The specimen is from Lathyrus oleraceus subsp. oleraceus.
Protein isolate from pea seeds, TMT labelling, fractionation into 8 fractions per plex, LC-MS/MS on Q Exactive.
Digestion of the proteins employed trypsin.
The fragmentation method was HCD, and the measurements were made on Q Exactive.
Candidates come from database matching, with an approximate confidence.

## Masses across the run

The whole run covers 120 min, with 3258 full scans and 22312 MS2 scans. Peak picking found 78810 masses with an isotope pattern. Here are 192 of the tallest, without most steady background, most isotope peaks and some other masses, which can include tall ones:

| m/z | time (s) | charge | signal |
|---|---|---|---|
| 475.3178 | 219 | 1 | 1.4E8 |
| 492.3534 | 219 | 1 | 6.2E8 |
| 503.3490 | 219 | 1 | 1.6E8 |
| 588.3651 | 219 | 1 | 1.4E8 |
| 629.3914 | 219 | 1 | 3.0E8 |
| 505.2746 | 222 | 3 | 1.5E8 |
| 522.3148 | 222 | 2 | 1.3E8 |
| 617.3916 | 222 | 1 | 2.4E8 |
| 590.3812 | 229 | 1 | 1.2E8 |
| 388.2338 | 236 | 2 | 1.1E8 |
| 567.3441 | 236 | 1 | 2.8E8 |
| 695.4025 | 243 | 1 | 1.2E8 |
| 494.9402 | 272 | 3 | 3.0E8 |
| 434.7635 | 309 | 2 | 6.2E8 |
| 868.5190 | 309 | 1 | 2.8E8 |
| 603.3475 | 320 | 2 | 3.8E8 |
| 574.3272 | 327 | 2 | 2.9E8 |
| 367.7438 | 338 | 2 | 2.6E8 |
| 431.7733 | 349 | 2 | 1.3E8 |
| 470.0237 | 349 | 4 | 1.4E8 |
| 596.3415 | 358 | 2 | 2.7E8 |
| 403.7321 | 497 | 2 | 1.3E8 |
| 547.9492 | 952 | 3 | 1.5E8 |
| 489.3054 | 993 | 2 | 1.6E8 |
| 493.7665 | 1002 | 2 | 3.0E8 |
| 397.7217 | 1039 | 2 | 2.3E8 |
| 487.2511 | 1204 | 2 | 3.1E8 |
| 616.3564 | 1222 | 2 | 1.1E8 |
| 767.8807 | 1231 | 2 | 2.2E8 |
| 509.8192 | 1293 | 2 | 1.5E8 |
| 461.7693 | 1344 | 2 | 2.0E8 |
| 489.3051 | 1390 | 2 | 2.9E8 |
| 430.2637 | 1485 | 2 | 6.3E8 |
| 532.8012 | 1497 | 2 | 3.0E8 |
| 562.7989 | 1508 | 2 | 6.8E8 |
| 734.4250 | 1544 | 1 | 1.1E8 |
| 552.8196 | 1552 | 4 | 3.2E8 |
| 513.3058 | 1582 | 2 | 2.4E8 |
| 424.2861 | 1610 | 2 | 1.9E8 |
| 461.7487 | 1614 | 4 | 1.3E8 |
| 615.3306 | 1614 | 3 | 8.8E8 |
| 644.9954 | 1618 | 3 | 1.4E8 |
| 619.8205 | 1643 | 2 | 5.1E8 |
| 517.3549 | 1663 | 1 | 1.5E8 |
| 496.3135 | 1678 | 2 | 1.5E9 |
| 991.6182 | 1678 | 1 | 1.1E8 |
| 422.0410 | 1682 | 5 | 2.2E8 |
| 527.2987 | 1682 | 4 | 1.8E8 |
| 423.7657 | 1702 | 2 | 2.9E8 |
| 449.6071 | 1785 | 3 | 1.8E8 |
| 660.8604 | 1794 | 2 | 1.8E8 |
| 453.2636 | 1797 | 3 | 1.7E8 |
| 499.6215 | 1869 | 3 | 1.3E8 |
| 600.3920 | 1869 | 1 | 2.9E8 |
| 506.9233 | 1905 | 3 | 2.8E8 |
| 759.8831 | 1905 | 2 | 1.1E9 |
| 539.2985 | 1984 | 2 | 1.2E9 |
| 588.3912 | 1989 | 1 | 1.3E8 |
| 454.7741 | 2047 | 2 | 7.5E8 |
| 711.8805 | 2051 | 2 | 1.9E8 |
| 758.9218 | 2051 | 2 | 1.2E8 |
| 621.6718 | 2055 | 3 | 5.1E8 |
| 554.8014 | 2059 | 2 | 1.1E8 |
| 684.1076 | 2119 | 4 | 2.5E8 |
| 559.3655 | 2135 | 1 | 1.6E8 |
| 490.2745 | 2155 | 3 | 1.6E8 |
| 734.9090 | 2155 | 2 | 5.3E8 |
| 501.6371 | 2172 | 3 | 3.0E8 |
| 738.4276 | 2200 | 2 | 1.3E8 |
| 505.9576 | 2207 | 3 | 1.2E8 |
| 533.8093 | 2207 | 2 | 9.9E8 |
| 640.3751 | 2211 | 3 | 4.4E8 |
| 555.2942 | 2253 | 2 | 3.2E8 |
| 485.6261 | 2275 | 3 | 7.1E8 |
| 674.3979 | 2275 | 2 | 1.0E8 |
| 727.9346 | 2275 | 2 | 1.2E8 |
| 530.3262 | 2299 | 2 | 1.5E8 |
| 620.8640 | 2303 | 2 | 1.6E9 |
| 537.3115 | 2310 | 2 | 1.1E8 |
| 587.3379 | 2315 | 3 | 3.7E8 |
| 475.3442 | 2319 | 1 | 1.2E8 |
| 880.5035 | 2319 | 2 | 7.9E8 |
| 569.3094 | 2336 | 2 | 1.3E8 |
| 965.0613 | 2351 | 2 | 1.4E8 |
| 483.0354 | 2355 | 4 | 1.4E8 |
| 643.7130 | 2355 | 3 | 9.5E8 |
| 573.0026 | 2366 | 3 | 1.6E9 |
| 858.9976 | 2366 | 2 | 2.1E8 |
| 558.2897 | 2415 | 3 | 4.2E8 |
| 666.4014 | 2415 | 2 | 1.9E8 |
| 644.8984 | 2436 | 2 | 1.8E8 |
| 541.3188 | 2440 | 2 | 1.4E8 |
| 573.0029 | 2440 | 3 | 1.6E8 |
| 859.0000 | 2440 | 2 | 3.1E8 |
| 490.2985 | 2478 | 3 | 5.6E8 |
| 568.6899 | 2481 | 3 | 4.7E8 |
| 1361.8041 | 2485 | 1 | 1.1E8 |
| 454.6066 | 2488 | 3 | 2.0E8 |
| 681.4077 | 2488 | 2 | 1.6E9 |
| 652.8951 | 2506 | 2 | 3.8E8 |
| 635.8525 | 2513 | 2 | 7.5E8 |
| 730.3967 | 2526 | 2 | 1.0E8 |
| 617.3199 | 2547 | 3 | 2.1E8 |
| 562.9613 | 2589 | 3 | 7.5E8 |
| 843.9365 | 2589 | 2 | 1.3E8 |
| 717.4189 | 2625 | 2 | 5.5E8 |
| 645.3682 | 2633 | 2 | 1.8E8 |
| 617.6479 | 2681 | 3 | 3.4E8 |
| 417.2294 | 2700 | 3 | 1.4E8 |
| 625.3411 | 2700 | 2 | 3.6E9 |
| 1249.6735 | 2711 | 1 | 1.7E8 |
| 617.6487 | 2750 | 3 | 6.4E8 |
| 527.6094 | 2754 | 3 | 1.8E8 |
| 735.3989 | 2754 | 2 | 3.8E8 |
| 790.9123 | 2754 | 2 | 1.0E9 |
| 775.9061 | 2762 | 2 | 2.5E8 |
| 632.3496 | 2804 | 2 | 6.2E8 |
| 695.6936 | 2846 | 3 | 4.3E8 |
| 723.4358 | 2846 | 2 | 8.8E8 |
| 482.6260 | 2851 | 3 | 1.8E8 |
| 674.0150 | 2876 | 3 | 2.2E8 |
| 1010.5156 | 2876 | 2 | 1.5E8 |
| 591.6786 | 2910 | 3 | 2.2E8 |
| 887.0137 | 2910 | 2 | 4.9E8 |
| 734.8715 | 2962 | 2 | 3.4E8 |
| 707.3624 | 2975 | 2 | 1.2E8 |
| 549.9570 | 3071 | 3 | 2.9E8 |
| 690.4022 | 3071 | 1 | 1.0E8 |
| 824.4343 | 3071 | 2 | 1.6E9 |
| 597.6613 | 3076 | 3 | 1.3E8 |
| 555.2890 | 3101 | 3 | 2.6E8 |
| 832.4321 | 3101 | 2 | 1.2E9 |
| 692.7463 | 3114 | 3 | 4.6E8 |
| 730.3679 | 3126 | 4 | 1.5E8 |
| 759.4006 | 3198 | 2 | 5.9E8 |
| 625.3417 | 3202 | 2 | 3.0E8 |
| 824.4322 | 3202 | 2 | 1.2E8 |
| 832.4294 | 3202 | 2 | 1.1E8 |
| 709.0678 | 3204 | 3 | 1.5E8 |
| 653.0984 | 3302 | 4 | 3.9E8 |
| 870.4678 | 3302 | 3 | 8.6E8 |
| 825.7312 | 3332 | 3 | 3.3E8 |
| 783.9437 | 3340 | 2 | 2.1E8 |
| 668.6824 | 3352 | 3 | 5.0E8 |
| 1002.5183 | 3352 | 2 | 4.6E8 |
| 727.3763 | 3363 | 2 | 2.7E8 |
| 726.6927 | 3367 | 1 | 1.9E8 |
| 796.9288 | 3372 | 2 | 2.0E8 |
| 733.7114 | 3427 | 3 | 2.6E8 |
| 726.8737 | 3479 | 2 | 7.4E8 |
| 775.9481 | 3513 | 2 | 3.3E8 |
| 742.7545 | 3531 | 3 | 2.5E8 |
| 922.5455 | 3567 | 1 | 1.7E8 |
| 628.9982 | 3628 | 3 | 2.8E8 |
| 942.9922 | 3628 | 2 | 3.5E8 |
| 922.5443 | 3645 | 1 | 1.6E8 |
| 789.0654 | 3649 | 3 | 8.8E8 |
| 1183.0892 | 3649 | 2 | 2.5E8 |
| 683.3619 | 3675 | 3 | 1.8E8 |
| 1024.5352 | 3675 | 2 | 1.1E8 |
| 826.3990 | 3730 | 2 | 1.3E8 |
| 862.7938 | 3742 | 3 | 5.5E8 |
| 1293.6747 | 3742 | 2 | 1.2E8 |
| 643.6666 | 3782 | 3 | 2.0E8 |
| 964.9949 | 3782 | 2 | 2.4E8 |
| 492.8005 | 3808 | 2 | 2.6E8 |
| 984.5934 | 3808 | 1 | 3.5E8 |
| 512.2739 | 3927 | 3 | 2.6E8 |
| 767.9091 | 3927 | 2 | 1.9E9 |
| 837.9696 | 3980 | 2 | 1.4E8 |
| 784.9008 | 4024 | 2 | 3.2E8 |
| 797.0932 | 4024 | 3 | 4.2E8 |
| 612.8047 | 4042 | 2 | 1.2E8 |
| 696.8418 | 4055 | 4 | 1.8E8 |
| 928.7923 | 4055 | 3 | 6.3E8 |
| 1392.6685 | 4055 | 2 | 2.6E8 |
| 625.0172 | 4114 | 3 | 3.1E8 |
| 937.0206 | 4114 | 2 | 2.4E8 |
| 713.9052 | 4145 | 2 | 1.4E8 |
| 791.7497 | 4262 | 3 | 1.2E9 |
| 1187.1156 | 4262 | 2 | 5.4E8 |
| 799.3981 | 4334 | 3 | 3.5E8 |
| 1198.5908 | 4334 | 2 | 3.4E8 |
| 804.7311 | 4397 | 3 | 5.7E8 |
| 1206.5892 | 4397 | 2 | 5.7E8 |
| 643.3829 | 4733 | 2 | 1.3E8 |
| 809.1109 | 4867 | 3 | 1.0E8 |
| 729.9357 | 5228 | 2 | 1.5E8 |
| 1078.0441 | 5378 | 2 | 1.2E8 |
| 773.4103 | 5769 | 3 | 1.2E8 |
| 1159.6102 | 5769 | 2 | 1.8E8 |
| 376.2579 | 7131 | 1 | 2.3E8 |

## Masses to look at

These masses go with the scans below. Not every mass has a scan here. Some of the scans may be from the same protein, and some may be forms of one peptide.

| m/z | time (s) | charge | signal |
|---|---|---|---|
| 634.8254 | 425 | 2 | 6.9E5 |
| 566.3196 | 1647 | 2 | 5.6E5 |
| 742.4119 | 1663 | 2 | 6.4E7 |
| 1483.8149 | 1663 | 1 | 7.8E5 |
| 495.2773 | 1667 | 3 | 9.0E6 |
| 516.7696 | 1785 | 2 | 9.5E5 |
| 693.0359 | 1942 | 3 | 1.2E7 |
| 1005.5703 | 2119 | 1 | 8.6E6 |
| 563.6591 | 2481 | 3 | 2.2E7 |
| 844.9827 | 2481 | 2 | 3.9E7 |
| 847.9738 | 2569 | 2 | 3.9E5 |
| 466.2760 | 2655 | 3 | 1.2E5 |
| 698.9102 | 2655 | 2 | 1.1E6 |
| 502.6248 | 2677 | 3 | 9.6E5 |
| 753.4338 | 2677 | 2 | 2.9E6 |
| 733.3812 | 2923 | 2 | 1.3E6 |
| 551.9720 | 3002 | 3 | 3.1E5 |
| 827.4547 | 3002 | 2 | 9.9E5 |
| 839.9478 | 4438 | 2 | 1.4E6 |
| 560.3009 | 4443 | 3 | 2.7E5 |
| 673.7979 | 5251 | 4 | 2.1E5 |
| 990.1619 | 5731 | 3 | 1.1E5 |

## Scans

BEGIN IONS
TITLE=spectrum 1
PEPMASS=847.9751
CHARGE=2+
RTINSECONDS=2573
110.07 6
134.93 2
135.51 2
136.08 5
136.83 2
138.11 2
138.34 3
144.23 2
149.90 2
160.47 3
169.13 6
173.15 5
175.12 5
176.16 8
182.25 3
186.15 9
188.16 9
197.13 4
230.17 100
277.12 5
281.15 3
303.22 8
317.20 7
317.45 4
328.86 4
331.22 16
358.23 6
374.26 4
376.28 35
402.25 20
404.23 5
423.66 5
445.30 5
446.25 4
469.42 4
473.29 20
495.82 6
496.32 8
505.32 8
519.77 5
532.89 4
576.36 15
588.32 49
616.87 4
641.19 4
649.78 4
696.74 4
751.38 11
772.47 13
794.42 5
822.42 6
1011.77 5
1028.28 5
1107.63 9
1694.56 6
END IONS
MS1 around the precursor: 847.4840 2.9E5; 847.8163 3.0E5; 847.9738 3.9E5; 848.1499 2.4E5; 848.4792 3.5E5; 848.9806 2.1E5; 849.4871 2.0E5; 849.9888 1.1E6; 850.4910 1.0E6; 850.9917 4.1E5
Ranking:
1. (+229.16)-TAADYATPVAEK(+229.16) [almost certain, 99%]
Source protein: Seed biotin-containing protein SBP65 (KIW84_057599, A0A9D4X1H4)
Peak annotations:
y1 376.28
y2 505.32
y3 576.36
y5 772.47
y8 1107.63
b1 331.22
b2 402.25
b3 473.29
b4 588.32
b5 751.38
b6 822.42
a1 303.22
a2 374.26
a3 445.30
a6 794.42
int PV-CO 169.13
int PV 197.13
immonium Y 136.08
cleaved tag 230.17

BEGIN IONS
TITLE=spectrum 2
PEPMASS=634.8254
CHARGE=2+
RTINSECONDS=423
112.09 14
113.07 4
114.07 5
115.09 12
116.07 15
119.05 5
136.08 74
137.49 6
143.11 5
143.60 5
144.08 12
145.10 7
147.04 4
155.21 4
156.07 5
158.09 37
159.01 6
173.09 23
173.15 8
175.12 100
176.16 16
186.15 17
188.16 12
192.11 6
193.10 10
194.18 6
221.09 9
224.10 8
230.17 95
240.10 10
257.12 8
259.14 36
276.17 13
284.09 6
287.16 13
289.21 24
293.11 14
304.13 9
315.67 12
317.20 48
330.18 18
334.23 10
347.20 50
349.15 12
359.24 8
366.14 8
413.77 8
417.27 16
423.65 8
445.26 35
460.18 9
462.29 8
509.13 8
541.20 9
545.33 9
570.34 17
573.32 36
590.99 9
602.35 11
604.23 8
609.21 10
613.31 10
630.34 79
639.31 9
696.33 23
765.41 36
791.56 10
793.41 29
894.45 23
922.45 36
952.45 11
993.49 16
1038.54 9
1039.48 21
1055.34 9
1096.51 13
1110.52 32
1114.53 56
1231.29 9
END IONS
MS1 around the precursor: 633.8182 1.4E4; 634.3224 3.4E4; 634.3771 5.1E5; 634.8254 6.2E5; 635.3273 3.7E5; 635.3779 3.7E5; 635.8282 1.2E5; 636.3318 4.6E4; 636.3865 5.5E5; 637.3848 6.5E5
Ranking:
1. (+229.16)-SQQGYEATR [almost certain, 99%]
Source protein: Seed biotin-containing protein SBP65 (KIW84_057599, A0A9D4X1H4)
Peak annotations:
y1 175.12
y2 276.17
y3 347.20
y5 639.31
y6 696.33
y8 952.45
b1 317.20
b2 445.26
b3 573.32
b4 630.34
b5 793.41
b6 922.45
b7 993.49
y1-NH3 158.09
y2-NH3 259.14
y3-NH3 330.18
b4-NH3 613.31
a1 289.21
a2 417.27
a3 545.33
a4 602.35
a5 765.41
a6 894.45
int AT-CO 145.10
int AT 173.09
int GY-CO 193.10
int GY 221.09
int QQ 257.12
int YE 293.11
int QGY 349.15
immonium R-NH3 112.09
immonium Y 136.08
cleaved tag 230.17

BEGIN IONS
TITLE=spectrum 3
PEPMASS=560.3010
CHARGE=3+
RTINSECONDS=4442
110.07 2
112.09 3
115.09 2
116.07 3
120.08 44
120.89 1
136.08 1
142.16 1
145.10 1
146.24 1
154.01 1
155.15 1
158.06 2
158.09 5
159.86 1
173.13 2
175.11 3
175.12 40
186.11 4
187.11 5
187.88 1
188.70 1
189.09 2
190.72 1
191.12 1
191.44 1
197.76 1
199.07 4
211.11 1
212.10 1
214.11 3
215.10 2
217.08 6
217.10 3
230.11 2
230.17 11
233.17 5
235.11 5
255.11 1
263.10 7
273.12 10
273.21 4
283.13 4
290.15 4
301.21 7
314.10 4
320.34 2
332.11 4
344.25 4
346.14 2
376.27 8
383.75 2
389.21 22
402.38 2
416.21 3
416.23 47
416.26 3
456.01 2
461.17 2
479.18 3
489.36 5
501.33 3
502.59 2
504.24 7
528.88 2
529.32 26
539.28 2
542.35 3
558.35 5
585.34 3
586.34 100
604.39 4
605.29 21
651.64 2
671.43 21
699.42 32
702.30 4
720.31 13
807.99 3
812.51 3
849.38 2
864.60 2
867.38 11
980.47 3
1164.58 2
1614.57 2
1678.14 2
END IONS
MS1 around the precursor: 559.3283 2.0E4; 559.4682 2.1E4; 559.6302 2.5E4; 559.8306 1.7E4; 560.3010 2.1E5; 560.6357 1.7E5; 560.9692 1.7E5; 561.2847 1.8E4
Ranking:
1. (+229.16)-ADLGIIFDTDVDR [almost certain, 99%]
Source protein: phosphoglucomutase (alpha-D-glucose-1,6-bisphosphate-dependent) (KIW84_064953, A0A9D5A9R0)
Peak annotations:
y1 175.12
y2 290.15
y3 389.21
y4 504.24
y5 605.29
y6 720.31
y7 867.38
y8 980.47
b1 301.21
b2 416.23
b3 529.32
b4 586.34
b5 699.42
b6 812.51
y1-NH3 158.09
y2-NH3 273.12
y6-H2O 702.30
y7-H2O 849.38
a1 273.21
a3 501.33
a4 558.35
a5 671.43
int DV-CO 187.11
int DT-CO 189.09
int DT-H2O 199.07
int DV 215.10
int DT 217.08
int FD-CO 235.11
int FD 263.10
int DTD-H2O 314.10
int DTD 332.11
int FDTD 479.18
immonium R-NH3 112.09
immonium F 120.08
cleaved tag 230.17

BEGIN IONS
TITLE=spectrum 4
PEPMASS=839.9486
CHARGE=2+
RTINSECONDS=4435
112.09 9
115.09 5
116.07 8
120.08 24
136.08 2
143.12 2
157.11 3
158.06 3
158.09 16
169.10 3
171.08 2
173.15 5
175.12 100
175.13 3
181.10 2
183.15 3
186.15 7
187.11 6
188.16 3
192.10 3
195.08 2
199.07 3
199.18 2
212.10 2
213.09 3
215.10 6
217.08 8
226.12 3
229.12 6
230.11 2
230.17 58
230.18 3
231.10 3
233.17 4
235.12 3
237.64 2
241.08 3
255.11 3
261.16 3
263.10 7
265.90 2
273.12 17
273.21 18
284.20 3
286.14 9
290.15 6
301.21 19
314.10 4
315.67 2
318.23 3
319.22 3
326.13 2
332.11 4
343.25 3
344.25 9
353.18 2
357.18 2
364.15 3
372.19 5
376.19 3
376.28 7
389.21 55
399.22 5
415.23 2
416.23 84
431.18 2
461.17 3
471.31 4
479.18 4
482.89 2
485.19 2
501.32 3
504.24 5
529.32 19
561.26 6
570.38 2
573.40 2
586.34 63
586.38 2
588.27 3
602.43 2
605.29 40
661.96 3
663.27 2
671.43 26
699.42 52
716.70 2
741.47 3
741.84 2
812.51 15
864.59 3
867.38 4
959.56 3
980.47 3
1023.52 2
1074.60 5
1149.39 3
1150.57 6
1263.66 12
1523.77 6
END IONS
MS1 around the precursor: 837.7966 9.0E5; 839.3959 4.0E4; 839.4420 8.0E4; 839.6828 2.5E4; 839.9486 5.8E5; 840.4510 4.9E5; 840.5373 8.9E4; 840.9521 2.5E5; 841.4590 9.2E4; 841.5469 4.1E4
Same neutral mass as scan 3, at another charge and at about the same time. The peaks in common include that scan's b6, y1, y2, y3, y4, y5, y7 and y8.
Ranking:
1. (+229.16)-ADLGIIFDTDVDR [almost certain, 99%]
Source protein: phosphoglucomutase (alpha-D-glucose-1,6-bisphosphate-dependent) (KIW84_064953, A0A9D5A9R0)
Peak annotations:
y1 175.12
y2 290.15
y3 389.21
y4 504.24
y5 605.29
y7 867.38
y8 980.47
y10 1150.57
y11 1263.66
b1 301.21
b2 416.23
b3 529.32
b4 586.34
b5 699.42
b6 812.51
b8 1074.60
y1-H2O 157.11
y1-NH3 158.09
y2-NH3 273.12
y3-NH3 372.19
y5-NH3 588.27
a1 273.21
a3 501.32
a5 671.43
int DV-CO 187.11
int DT-H2O 199.07
int DV 215.10
int DT 217.08
int DL 229.12
int IF-CO 233.17
int IF 261.16
int FD 263.10
int LGI 284.20
int DLG 286.14
int DTD-H2O 314.10
int DTD 332.11
int FDT 364.15
int IFD 376.19
int DLGI 399.22
int DTDV 431.18
int FDTD 479.18
immonium R-NH3 112.09
immonium F 120.08
cleaved tag 230.17

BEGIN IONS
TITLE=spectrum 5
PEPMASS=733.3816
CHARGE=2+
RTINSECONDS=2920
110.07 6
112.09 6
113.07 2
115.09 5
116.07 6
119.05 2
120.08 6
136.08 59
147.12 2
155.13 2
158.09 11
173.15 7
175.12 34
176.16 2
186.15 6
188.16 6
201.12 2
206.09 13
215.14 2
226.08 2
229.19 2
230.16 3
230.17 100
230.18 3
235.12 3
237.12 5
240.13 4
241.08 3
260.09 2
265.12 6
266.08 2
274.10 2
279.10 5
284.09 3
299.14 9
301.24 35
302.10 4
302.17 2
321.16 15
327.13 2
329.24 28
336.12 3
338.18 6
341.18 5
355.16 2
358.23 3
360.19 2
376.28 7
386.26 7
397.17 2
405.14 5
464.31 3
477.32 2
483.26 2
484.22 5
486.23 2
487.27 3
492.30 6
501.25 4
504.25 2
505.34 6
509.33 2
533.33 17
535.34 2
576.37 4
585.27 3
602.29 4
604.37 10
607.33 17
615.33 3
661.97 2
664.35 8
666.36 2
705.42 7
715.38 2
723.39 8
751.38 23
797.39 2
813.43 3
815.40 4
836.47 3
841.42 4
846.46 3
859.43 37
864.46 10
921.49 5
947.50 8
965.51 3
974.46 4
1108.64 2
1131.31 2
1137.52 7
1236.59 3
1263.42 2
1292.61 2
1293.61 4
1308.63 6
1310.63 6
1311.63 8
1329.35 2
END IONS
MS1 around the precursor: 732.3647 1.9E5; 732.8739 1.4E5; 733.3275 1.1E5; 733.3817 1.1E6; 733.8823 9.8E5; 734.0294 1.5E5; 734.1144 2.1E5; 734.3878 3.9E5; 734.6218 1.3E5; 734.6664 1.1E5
Ranking:
1. (+229.16)-VYDGSLTYYR [almost certain, 99%]
Source protein: Alginate lyase 2 domain-containing protein (KIW84_052050, A0A9D4WR29)
Peak annotations:
y1 175.12
y2 338.18
y3 501.25
y4 602.29
y5 715.38
y7 859.43
y8 974.46
y9 1137.52
b1 329.24
b2 492.30
b3 607.33
b4 664.35
b5 751.38
b6 864.46
b7 965.51
y1-NH3 158.09
y2-NH3 321.16
y3-NH3 484.22
y4-NH3 585.27
y7-H2O 841.42
b6-H2O 846.46
b7-H2O 947.50
a1 301.24
a2 464.31
a5 723.39
a6 836.47
int SL 201.12
int LT 215.14
int TY-CO 237.12
int DGS 260.09
int TY 265.12
int YD 279.10
int YY-CO 299.14
int SLT 302.17
int YY 327.13
int YDG 336.12
immonium R-NH3 112.09
immonium Y 136.08
cleaved tag 230.17

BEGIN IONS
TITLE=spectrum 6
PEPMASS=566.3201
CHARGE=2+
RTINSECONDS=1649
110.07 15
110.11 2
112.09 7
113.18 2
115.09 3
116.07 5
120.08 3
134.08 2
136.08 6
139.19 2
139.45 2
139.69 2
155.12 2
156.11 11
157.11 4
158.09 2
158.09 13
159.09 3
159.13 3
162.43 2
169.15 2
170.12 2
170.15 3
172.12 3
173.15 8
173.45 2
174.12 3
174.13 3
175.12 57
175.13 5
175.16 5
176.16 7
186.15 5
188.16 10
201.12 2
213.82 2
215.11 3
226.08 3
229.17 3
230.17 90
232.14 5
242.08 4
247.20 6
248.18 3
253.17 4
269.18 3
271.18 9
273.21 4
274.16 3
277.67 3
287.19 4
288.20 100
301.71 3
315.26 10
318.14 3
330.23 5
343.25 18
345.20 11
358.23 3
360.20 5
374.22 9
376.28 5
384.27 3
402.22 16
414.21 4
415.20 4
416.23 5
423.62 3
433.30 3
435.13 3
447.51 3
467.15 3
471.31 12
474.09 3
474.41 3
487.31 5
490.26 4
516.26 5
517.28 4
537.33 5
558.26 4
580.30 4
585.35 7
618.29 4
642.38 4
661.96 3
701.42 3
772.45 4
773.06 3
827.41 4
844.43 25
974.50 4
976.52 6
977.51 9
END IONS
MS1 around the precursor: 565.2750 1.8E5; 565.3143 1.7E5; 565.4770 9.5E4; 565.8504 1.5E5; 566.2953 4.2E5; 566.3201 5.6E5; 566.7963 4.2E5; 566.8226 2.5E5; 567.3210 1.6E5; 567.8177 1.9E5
Ranking:
1. (+229.16)-LQNGSDIR [highly likely, 95%]
Source protein: phosphoglucomutase (alpha-D-glucose-1,6-bisphosphate-dependent) (KIW84_064953, A0A9D5A9R0)
Peak annotations:
y1 175.12
y2 288.20
y4 490.26
b1 343.25
b2 471.31
b3 585.35
b4 642.38
b6 844.43
y1-H2O 157.11
y1-NH3 158.09
y2-NH3 271.18
b6-NH3 827.41
a1 315.26
immonium R-NH3 112.09
cleaved tag 230.17

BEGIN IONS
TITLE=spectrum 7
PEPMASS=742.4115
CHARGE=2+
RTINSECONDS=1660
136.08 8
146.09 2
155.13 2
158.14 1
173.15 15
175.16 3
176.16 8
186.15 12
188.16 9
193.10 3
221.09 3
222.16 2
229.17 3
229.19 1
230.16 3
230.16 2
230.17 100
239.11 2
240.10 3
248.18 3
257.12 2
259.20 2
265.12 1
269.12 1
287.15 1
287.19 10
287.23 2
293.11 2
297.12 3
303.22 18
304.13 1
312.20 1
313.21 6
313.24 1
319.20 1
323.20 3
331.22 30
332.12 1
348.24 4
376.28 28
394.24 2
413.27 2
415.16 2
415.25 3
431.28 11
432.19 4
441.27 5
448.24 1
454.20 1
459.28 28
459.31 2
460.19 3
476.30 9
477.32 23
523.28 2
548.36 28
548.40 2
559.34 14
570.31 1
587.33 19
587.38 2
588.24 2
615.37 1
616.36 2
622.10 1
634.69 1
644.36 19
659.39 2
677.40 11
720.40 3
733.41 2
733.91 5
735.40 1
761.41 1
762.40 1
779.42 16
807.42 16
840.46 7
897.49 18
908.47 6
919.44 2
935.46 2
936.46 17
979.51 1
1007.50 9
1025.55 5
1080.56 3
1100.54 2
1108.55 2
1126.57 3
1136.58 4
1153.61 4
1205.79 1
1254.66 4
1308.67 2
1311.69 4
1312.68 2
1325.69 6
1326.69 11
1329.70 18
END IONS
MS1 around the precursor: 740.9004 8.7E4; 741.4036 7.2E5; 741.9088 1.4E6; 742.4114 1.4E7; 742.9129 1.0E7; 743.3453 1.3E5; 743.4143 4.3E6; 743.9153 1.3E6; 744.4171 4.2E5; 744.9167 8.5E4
Ranking:
1. (+229.16)-TQQGYEATK(+229.16) [almost certain, 99%]
Source protein: Seed biotin-containing protein SBP65 (KIW84_057599, A0A9D4X1H4)
Peak annotations:
y1 376.28
y2 477.32
y3 548.36
y4 677.40
y5 840.46
y6 897.49
y7 1025.55
y8 1153.61
b1 331.22
b2 459.28
b3 587.33
b4 644.36
b5 807.42
b6 936.46
b7 1007.50
b8 1108.55
y4-H2O 659.39
y8-NH3 1136.58
b2-H2O 441.27
b3-NH3 570.31
b6-NH3 919.44
a1 303.22
a2 431.28
a3 559.34
a4 616.36
a5 779.42
a6 908.47
a8 1080.56
precursor-H2O(2+) 733.41
int GY-CO 193.10
int GY 221.09
int QQ 257.12
int YE-CO 265.12
int YE 293.11
immonium Y 136.08
cleaved tag 230.17

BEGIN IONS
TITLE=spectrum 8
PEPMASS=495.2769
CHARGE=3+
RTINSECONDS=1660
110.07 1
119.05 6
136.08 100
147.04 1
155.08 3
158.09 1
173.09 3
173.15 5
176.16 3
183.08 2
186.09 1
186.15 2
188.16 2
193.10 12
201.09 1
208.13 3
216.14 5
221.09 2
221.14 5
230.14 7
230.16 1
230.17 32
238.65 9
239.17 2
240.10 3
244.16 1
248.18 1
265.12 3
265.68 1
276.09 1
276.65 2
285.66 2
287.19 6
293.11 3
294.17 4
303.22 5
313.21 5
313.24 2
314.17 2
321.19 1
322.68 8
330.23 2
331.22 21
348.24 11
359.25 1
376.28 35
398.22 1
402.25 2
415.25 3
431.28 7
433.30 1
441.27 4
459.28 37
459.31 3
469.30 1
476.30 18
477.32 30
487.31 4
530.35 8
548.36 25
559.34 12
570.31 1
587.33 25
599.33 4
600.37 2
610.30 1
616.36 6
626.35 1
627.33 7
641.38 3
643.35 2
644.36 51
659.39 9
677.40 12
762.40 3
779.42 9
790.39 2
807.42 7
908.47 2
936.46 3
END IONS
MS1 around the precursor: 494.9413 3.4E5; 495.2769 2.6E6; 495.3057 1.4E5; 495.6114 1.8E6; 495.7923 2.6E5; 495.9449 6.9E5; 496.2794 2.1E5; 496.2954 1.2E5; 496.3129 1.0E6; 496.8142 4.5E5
Same neutral mass as scan 7, in a different charge state and at about the same time. The peaks in common include that scan's b3, b4, b5, b6, y1, y2, y3 and y4.
Ranking:
1. (+229.16)-TQQGYEATK(+229.16) [almost certain, 99%]
Source protein: Seed biotin-containing protein SBP65 (KIW84_057599, A0A9D4X1H4)
Peak annotations:
y1 376.28
y2 477.32
y2(2+) 239.17
y3 548.36
y4 677.40
b1 331.22
b2 459.28
b3 587.33
b4 644.36
b5 807.42
b6 936.46
y1-NH3 359.25
y2-H2O 459.31
y2-H2O(2+) 230.16
y3-H2O 530.35
y3-H2O(2+) 265.68
y4-H2O 659.39
b2-H2O 441.27
b3-NH3 570.31
b4-H2O 626.35
b4-NH3 627.33
b5-NH3 790.39
a1 303.22
a2 431.28
a3 559.34
a4 616.36
a5 779.42
a6 908.47
int AT-H2O 155.08
int QG-CO 158.09
int AT 173.09
int EA-H2O 183.08
int QG 186.09
int GY-CO 193.10
int EA 201.09
int GY 221.09
int YE-CO 265.12
int YE 293.11
immonium Y 136.08
cleaved tag 230.17

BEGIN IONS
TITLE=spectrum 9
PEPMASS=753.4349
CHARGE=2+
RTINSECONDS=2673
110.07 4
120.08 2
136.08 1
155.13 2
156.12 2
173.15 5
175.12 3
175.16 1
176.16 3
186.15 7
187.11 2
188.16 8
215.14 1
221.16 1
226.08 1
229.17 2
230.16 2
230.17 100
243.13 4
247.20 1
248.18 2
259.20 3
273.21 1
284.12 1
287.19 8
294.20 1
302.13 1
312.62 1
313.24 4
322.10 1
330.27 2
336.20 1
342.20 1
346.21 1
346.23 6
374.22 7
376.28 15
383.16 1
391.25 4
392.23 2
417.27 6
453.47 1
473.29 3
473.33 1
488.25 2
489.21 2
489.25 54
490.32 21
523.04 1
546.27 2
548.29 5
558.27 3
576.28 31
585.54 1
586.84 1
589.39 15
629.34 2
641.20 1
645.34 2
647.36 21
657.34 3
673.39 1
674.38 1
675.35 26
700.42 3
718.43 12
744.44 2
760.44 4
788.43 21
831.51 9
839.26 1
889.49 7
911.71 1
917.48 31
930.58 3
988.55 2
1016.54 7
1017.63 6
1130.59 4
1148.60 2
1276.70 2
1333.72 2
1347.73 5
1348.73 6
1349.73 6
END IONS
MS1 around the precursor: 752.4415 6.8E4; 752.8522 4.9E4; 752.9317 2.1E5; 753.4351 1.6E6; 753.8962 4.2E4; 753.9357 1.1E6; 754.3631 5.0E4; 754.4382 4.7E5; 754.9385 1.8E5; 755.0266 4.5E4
Ranking:
1. (+229.16)-GSDSVLEVNK(+229.16) [almost certain, 99%]
Source protein: Phytocyanin domain-containing protein (KIW84_044265, A0A9D4XKN2)
Peak annotations:
y1 376.28
y2 490.32
y3 589.39
y4 718.43
y5 831.51
y6 930.58
b1 287.19
b2 374.22
b3 489.25
b4 576.28
b5 675.35
b6 788.43
b7 917.48
b8 1016.54
b9 1130.59
y2-NH3 473.29
y4-H2O 700.42
b4-H2O 558.27
b5-H2O 657.34
a1 259.20
a2 346.23
a4 548.29
a5 647.36
a6 760.44
a7 889.49
a8 988.55
int SV 187.11
int LE-CO 215.14
int LE 243.13
int DSV-H2O 284.12
int DSV 302.13
int VLE 342.20
cleaved tag 230.17

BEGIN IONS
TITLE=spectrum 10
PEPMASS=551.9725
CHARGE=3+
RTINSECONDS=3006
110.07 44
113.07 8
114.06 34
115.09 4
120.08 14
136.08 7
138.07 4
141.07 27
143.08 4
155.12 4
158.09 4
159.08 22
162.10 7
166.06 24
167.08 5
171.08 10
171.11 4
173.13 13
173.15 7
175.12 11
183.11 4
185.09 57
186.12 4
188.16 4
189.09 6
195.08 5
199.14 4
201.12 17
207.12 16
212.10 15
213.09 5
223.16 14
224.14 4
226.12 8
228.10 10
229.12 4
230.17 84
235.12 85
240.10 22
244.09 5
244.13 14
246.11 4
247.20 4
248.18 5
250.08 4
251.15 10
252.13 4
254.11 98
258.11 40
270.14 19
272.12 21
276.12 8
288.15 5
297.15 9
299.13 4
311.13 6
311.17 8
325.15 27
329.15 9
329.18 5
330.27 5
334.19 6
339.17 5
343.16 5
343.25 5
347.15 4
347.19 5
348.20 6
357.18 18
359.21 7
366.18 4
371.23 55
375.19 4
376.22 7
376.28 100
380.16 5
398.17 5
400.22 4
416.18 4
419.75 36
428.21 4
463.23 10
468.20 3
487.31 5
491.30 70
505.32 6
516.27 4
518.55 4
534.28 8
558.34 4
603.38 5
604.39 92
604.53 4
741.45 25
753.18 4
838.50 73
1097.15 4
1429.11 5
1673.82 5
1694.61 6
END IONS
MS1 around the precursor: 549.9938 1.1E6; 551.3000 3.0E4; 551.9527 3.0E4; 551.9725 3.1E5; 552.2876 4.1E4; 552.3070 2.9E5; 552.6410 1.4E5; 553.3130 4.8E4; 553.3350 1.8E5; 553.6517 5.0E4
Ranking:
1. (+42.01)-AASASSTVVPHLDK(+229.16) [almost certain, 99%]
Source protein: a variant or close relative of phosphoglucomutase (alpha-D-glucose-1,6-bisphosphate-dependent) (KIW84_064953, A0A9D5A9R0)
Peak annotations:
y1 376.28
y2 491.30
y3 604.39
y4 741.45
y4(2+) 371.23
y5 838.50
y5(2+) 419.75
b1 114.06
b2 185.09
b3 272.12
b4 343.16
b2-H2O 167.08
b3-H2O 254.11
b4-H2O 325.15
a3 244.13
int AS-H2O 141.07
int AS 159.08
int ST-H2O 171.08
int TV-CO 173.13
int TV-H2O 183.11
int ST 189.09
int VV 199.14
int TV 201.12
int PH-CO 207.12
int HL-CO 223.16
int SAS-H2O 228.10
int LD 229.12
int PH 235.12
int SAS 246.11
int HL 251.15
int SST-H2O 258.11
int STV-H2O 270.14
int SST 276.12
int STV 288.15
int VPH 334.19
int ASST 347.15
int PHL 348.20
int HLD 366.18
int SSTV 375.19
int PHLD 463.23
immonium H 110.07
cleaved tag 230.17

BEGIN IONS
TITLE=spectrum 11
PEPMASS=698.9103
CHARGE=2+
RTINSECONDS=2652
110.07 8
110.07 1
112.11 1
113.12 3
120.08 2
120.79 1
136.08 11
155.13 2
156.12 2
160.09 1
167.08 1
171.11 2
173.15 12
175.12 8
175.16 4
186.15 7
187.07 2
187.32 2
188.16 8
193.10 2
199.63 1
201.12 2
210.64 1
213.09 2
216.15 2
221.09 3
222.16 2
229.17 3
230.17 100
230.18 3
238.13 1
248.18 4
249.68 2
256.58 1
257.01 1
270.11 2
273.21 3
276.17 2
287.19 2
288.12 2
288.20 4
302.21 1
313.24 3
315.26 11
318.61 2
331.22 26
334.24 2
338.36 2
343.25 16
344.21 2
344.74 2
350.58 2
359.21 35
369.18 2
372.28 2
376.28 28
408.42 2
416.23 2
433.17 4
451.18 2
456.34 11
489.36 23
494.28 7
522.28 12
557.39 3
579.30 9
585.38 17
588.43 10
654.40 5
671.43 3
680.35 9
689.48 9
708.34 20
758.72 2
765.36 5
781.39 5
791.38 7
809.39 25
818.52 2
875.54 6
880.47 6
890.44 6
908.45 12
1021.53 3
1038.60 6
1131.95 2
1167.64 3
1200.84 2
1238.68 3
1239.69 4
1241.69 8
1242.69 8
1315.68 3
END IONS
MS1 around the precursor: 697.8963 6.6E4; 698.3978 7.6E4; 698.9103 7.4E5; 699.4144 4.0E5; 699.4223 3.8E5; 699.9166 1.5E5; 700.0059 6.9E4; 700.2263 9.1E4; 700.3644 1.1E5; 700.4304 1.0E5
Ranking:
1. (+229.16)-EYGETVLK(+229.16) [almost certain, 99%]
Source protein: phosphoglucomutase (alpha-D-glucose-1,6-bisphosphate-dependent) (KIW84_064953, A0A9D5A9R0)
Peak annotations:
y1 376.28
y2 489.36
y3 588.43
y4 689.48
y5 818.52
y6 875.54
y7 1038.60
b1 359.21
b2 522.28
b3 579.30
b4 708.34
b5 809.39
b6 908.45
b7 1021.53
b5-H2O 791.38
b6-H2O 890.44
a1 331.22
a2 494.28
a4 680.35
a5 781.39
a6 880.47
int GE 187.07
int YG-CO 193.10
int TV 201.12
int YG 221.09
int GET-H2O 270.11
int GET 288.12
int YGET 451.18
immonium Y 136.08
cleaved tag 230.17

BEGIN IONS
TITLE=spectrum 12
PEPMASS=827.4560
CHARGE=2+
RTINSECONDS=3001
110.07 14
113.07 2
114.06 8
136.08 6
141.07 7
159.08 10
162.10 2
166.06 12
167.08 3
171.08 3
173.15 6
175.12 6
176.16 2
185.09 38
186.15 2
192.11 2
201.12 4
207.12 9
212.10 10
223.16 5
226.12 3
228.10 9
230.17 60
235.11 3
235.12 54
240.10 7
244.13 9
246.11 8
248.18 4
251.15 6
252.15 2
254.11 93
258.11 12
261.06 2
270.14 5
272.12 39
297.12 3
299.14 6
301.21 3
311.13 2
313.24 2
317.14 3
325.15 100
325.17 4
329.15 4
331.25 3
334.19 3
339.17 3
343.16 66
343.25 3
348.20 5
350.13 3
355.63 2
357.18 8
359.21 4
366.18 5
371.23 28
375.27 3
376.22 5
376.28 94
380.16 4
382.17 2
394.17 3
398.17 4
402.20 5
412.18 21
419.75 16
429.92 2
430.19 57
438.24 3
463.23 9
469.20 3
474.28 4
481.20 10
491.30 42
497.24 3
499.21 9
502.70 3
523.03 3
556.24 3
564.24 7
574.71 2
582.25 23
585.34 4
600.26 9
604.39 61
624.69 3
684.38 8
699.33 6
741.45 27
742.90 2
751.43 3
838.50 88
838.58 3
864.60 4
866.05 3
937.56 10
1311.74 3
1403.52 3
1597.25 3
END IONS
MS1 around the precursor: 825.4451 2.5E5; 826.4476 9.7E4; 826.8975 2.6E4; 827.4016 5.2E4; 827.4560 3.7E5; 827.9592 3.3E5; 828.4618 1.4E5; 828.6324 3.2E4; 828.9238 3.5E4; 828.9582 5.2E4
The same neutral mass as scan 10, at another charge and at about the same time. The peaks in common include that scan's b2, b3, b4, y1, y2, y3, y4 and y5.
Ranking:
1. (+42.01)-AASASSTVVPHLDK(+229.16) [almost certain, 99%]
Source protein: a variant or close relative of phosphoglucomutase (alpha-D-glucose-1,6-bisphosphate-dependent) (KIW84_064953, A0A9D5A9R0)
Peak annotations:
y1 376.28
y2 491.30
y3 604.39
y4 741.45
y5 838.50
y6 937.56
y10 1311.74
b1 114.06
b2 185.09
b3 272.12
b4 343.16
b5 430.19
y2-NH3 474.28
b2-H2O 167.08
b3-H2O 254.11
b4-H2O 325.15
b5-H2O 412.18
b6-H2O 499.21
b7-H2O 600.26
b8-H2O 699.33
a3 244.13
a5 402.20
int AS-H2O 141.07
int AS 159.08
int TV 201.12
int PH-CO 207.12
int HL-CO 223.16
int SAS-H2O 228.10
int PH 235.12
int SAS 246.11
int HL 251.15
int ASAS 317.14
int VPH 334.19
int PHL 348.20
int HLD 366.18
int PHLD 463.23
immonium H 110.07
cleaved tag 230.17

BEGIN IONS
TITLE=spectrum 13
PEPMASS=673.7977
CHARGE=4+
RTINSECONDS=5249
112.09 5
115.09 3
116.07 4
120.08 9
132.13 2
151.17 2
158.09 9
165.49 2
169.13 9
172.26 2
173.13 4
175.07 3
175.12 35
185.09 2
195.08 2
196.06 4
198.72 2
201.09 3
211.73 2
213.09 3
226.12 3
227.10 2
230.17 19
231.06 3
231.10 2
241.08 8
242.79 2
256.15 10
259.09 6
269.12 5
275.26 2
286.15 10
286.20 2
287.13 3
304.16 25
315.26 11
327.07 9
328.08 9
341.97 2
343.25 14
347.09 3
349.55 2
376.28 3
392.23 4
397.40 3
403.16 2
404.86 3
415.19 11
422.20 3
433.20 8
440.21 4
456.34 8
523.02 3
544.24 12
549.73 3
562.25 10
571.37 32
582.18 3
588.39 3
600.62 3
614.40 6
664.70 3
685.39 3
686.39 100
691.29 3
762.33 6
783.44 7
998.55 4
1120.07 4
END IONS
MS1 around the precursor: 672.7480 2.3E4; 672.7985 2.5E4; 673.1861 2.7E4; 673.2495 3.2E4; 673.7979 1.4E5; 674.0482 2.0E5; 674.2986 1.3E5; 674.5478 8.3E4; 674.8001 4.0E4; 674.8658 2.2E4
Ranking: unassigned

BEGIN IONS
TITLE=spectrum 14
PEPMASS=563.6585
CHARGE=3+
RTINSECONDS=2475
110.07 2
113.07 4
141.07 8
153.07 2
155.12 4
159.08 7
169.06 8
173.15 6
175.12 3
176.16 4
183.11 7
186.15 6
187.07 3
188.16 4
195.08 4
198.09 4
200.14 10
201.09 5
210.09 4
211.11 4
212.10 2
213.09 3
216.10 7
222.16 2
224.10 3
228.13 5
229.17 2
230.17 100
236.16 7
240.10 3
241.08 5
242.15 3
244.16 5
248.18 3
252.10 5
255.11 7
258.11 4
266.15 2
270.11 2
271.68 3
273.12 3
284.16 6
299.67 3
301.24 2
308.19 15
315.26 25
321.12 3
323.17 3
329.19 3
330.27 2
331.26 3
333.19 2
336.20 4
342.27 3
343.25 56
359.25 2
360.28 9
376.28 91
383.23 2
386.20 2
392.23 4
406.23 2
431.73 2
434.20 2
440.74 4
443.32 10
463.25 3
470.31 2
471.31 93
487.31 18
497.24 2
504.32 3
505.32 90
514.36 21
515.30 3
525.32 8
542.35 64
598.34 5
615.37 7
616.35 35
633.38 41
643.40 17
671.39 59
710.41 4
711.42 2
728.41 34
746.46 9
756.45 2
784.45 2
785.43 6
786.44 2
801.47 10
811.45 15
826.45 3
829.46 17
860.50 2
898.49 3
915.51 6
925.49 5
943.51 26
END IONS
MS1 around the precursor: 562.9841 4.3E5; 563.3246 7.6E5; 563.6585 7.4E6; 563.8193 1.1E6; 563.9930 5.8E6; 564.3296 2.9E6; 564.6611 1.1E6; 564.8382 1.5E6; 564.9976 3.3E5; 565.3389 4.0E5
Ranking:
1. (+229.16)-IQAEGTNLQEK(+229.16) [almost certain, 99%]
Source protein: Seed biotin-containing protein SBP65 (KIW84_057599, A0A9D4X1H4)
Peak annotations:
y1 376.28
y2 505.32
y3 633.38
y4 746.46
y5 860.50
b1 343.25
b2 471.31
b3 542.35
b4 671.39
b5 728.41
b6 829.46
b7 943.51
y1-NH3 359.25
y2-H2O 487.31
y2-H2O(2+) 244.16
y3-H2O 615.37
y3-NH3 616.35
y3-H2O(2+) 308.19
b3-NH3 525.32
b5-H2O 710.41
b6-H2O 811.45
b7-H2O 925.49
a1 315.26
a2 443.32
a3 514.36
a4 643.40
a6 801.47
a7 915.51
int GT-H2O 141.07
int GT 159.08
int EG-H2O 169.06
int EG 187.07
int TN-H2O 198.09
int NL-CO 200.14
int AE 201.09
int TN 216.10
int NL 228.13
int QE-H2O 240.10
int LQ 242.15
int GTN-H2O 255.11
int QE 258.11
int GTN 273.12
int GTNL 386.20
cleaved tag 230.17

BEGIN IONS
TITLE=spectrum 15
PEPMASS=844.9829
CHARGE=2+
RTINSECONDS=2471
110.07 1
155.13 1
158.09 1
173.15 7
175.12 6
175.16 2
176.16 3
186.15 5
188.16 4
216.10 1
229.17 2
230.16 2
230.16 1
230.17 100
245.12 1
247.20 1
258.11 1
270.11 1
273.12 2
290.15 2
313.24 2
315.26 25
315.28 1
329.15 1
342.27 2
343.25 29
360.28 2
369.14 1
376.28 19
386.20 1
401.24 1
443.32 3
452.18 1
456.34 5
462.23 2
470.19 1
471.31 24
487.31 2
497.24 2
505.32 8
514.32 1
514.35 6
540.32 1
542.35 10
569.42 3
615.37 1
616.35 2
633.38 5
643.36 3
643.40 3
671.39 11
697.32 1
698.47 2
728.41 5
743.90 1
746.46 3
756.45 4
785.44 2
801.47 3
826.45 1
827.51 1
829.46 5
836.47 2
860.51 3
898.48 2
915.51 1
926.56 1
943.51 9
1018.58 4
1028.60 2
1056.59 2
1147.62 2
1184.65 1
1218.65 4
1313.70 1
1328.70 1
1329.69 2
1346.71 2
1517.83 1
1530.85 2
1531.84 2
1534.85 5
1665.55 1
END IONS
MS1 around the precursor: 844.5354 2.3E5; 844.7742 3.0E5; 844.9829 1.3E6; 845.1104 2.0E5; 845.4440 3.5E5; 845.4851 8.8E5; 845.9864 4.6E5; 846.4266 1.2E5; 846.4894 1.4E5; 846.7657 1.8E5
The same neutral mass as scan 14, in a different charge state and at about the same time. Recurring here: that scan's b5, b6, b7, y1, y2, y3, y4 and y5.
Ranking:
1. (+229.16)-IQAEGTNLQEK(+229.16) [almost certain, 99%]
Source protein: Seed biotin-containing protein SBP65 (KIW84_057599, A0A9D4X1H4)
Peak annotations:
y1 376.28
y2 505.32
y3 633.38
y4 746.46
y5 860.51
y7 1018.58
y8 1147.62
y9 1218.65
y10 1346.71
b1 343.25
b2 471.31
b3 542.35
b4 671.39
b5 728.41
b6 829.46
b7 943.51
b8 1056.59
b9 1184.65
b10 1313.70
y2-H2O 487.31
y3-H2O 615.37
y3-NH3 616.35
y10-H2O 1328.70
y10-NH3 1329.69
a1 315.26
a2 443.32
a3 514.35
a4 643.40
a6 801.47
a7 915.51
a8 1028.60
precursor-NH3(2+) 836.47
int TN 216.10
int QE 258.11
int GTN 273.12
int QAE 329.15
int GTNL 386.20
cleaved tag 230.17

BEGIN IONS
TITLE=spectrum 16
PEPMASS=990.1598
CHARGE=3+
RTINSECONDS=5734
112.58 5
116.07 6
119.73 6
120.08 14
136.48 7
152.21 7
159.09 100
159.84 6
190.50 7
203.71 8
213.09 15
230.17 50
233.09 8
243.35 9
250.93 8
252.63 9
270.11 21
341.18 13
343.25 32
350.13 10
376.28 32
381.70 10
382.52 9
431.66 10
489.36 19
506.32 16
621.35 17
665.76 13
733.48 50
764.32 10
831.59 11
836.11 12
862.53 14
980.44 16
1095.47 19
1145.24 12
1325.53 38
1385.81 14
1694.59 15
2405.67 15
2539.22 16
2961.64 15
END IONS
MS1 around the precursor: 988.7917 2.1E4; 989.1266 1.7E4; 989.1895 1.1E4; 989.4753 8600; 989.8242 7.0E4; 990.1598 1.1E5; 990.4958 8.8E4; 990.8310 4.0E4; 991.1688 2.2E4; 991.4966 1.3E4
Ranking:
1. (+229.16)-IYDEDDDDDWILPDGVEPFLK(+229.16) selected as M+1 [almost certain, 99%]
Source protein: Pre-mRNA-processing-splicing factor 8A (KIW84_058326, A0A9D4X5L1)
Peak annotations:
y1 376.28
y2 489.36
y4 733.48
y5 862.53
b1 343.25
b2 506.32
b3 621.35
b6 980.44
b7 1095.47
b9 1325.53
int PD 213.09
int PDG 270.11
immonium F 120.08
immonium W 159.09
cleaved tag 230.17

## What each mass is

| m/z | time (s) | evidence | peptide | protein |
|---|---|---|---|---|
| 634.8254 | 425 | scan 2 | (+229.16)-SQQGYEATR | Seed biotin-containing protein SBP65 (A0A9D4X1H4) |
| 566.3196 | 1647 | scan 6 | (+229.16)-LQNGSDIR | phosphoglucomutase (alpha-D-glucose-1,6-bisphosphate-dependent) (A0A9D5A9R0) |
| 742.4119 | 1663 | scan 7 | (+229.16)-TQQGYEATK(+229.16) | Seed biotin-containing protein SBP65 (A0A9D4X1H4) |
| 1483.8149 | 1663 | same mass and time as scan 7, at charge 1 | (+229.16)-TQQGYEATK(+229.16) | Seed biotin-containing protein SBP65 (A0A9D4X1H4) |
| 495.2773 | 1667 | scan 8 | (+229.16)-TQQGYEATK(+229.16) | Seed biotin-containing protein SBP65 (A0A9D4X1H4) |
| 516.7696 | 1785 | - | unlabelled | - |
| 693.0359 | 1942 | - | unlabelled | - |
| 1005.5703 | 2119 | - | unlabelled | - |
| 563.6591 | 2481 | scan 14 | (+229.16)-IQAEGTNLQEK(+229.16) | Seed biotin-containing protein SBP65 (A0A9D4X1H4) |
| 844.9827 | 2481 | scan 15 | (+229.16)-IQAEGTNLQEK(+229.16) | Seed biotin-containing protein SBP65 (A0A9D4X1H4) |
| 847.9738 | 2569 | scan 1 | (+229.16)-TAADYATPVAEK(+229.16) | Seed biotin-containing protein SBP65 (A0A9D4X1H4) |
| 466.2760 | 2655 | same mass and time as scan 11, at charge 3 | (+229.16)-EYGETVLK(+229.16) | phosphoglucomutase (alpha-D-glucose-1,6-bisphosphate-dependent) (A0A9D5A9R0) |
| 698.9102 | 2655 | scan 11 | (+229.16)-EYGETVLK(+229.16) | phosphoglucomutase (alpha-D-glucose-1,6-bisphosphate-dependent) (A0A9D5A9R0) |
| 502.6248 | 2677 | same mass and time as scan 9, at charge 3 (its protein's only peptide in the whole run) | (+229.16)-GSDSVLEVNK(+229.16) | Phytocyanin domain-containing protein (A0A9D4XKN2) (rests on one peptide) |
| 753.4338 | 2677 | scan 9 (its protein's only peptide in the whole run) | (+229.16)-GSDSVLEVNK(+229.16) | Phytocyanin domain-containing protein (A0A9D4XKN2) (rests on one peptide) |
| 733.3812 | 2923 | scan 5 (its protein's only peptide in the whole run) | (+229.16)-VYDGSLTYYR | Alginate lyase 2 domain-containing protein (A0A9D4WR29) (rests on one peptide) |
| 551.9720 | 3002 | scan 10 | (+42.01)-AASASSTVVPHLDK(+229.16) | a variant or close relative of phosphoglucomutase (alpha-D-glucose-1,6-bisphosphate-dependent) (A0A9D5A9R0) |
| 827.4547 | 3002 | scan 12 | (+42.01)-AASASSTVVPHLDK(+229.16) | a variant or close relative of phosphoglucomutase (alpha-D-glucose-1,6-bisphosphate-dependent) (A0A9D5A9R0) |
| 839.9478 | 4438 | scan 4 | (+229.16)-ADLGIIFDTDVDR | phosphoglucomutase (alpha-D-glucose-1,6-bisphosphate-dependent) (A0A9D5A9R0) |
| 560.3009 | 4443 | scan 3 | (+229.16)-ADLGIIFDTDVDR | phosphoglucomutase (alpha-D-glucose-1,6-bisphosphate-dependent) (A0A9D5A9R0) |
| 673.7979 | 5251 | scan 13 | unlabelled | - |
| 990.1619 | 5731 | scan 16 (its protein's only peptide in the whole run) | (+229.16)-IYDEDDDDDWILPDGVEPFLK(+229.16) selected as M+1 | Pre-mRNA-processing-splicing factor 8A (A0A9D4X5L1) (rests on one peptide) |

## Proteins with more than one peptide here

- Scans 1, 2, 7, 8, 14 and 15: 4 peptides of Seed biotin-containing protein SBP65 (KIW84_057599, A0A9D4X1H4). These scans cover residues 295-303, 328-336, 345-356 and 517-527 of its 584 residues.
- Scans 3, 4, 6, 10, 11 and 12: 4 peptides of phosphoglucomutase (alpha-D-glucose-1,6-bisphosphate-dependent) (KIW84_064953, A0A9D5A9R0) or of its close relatives.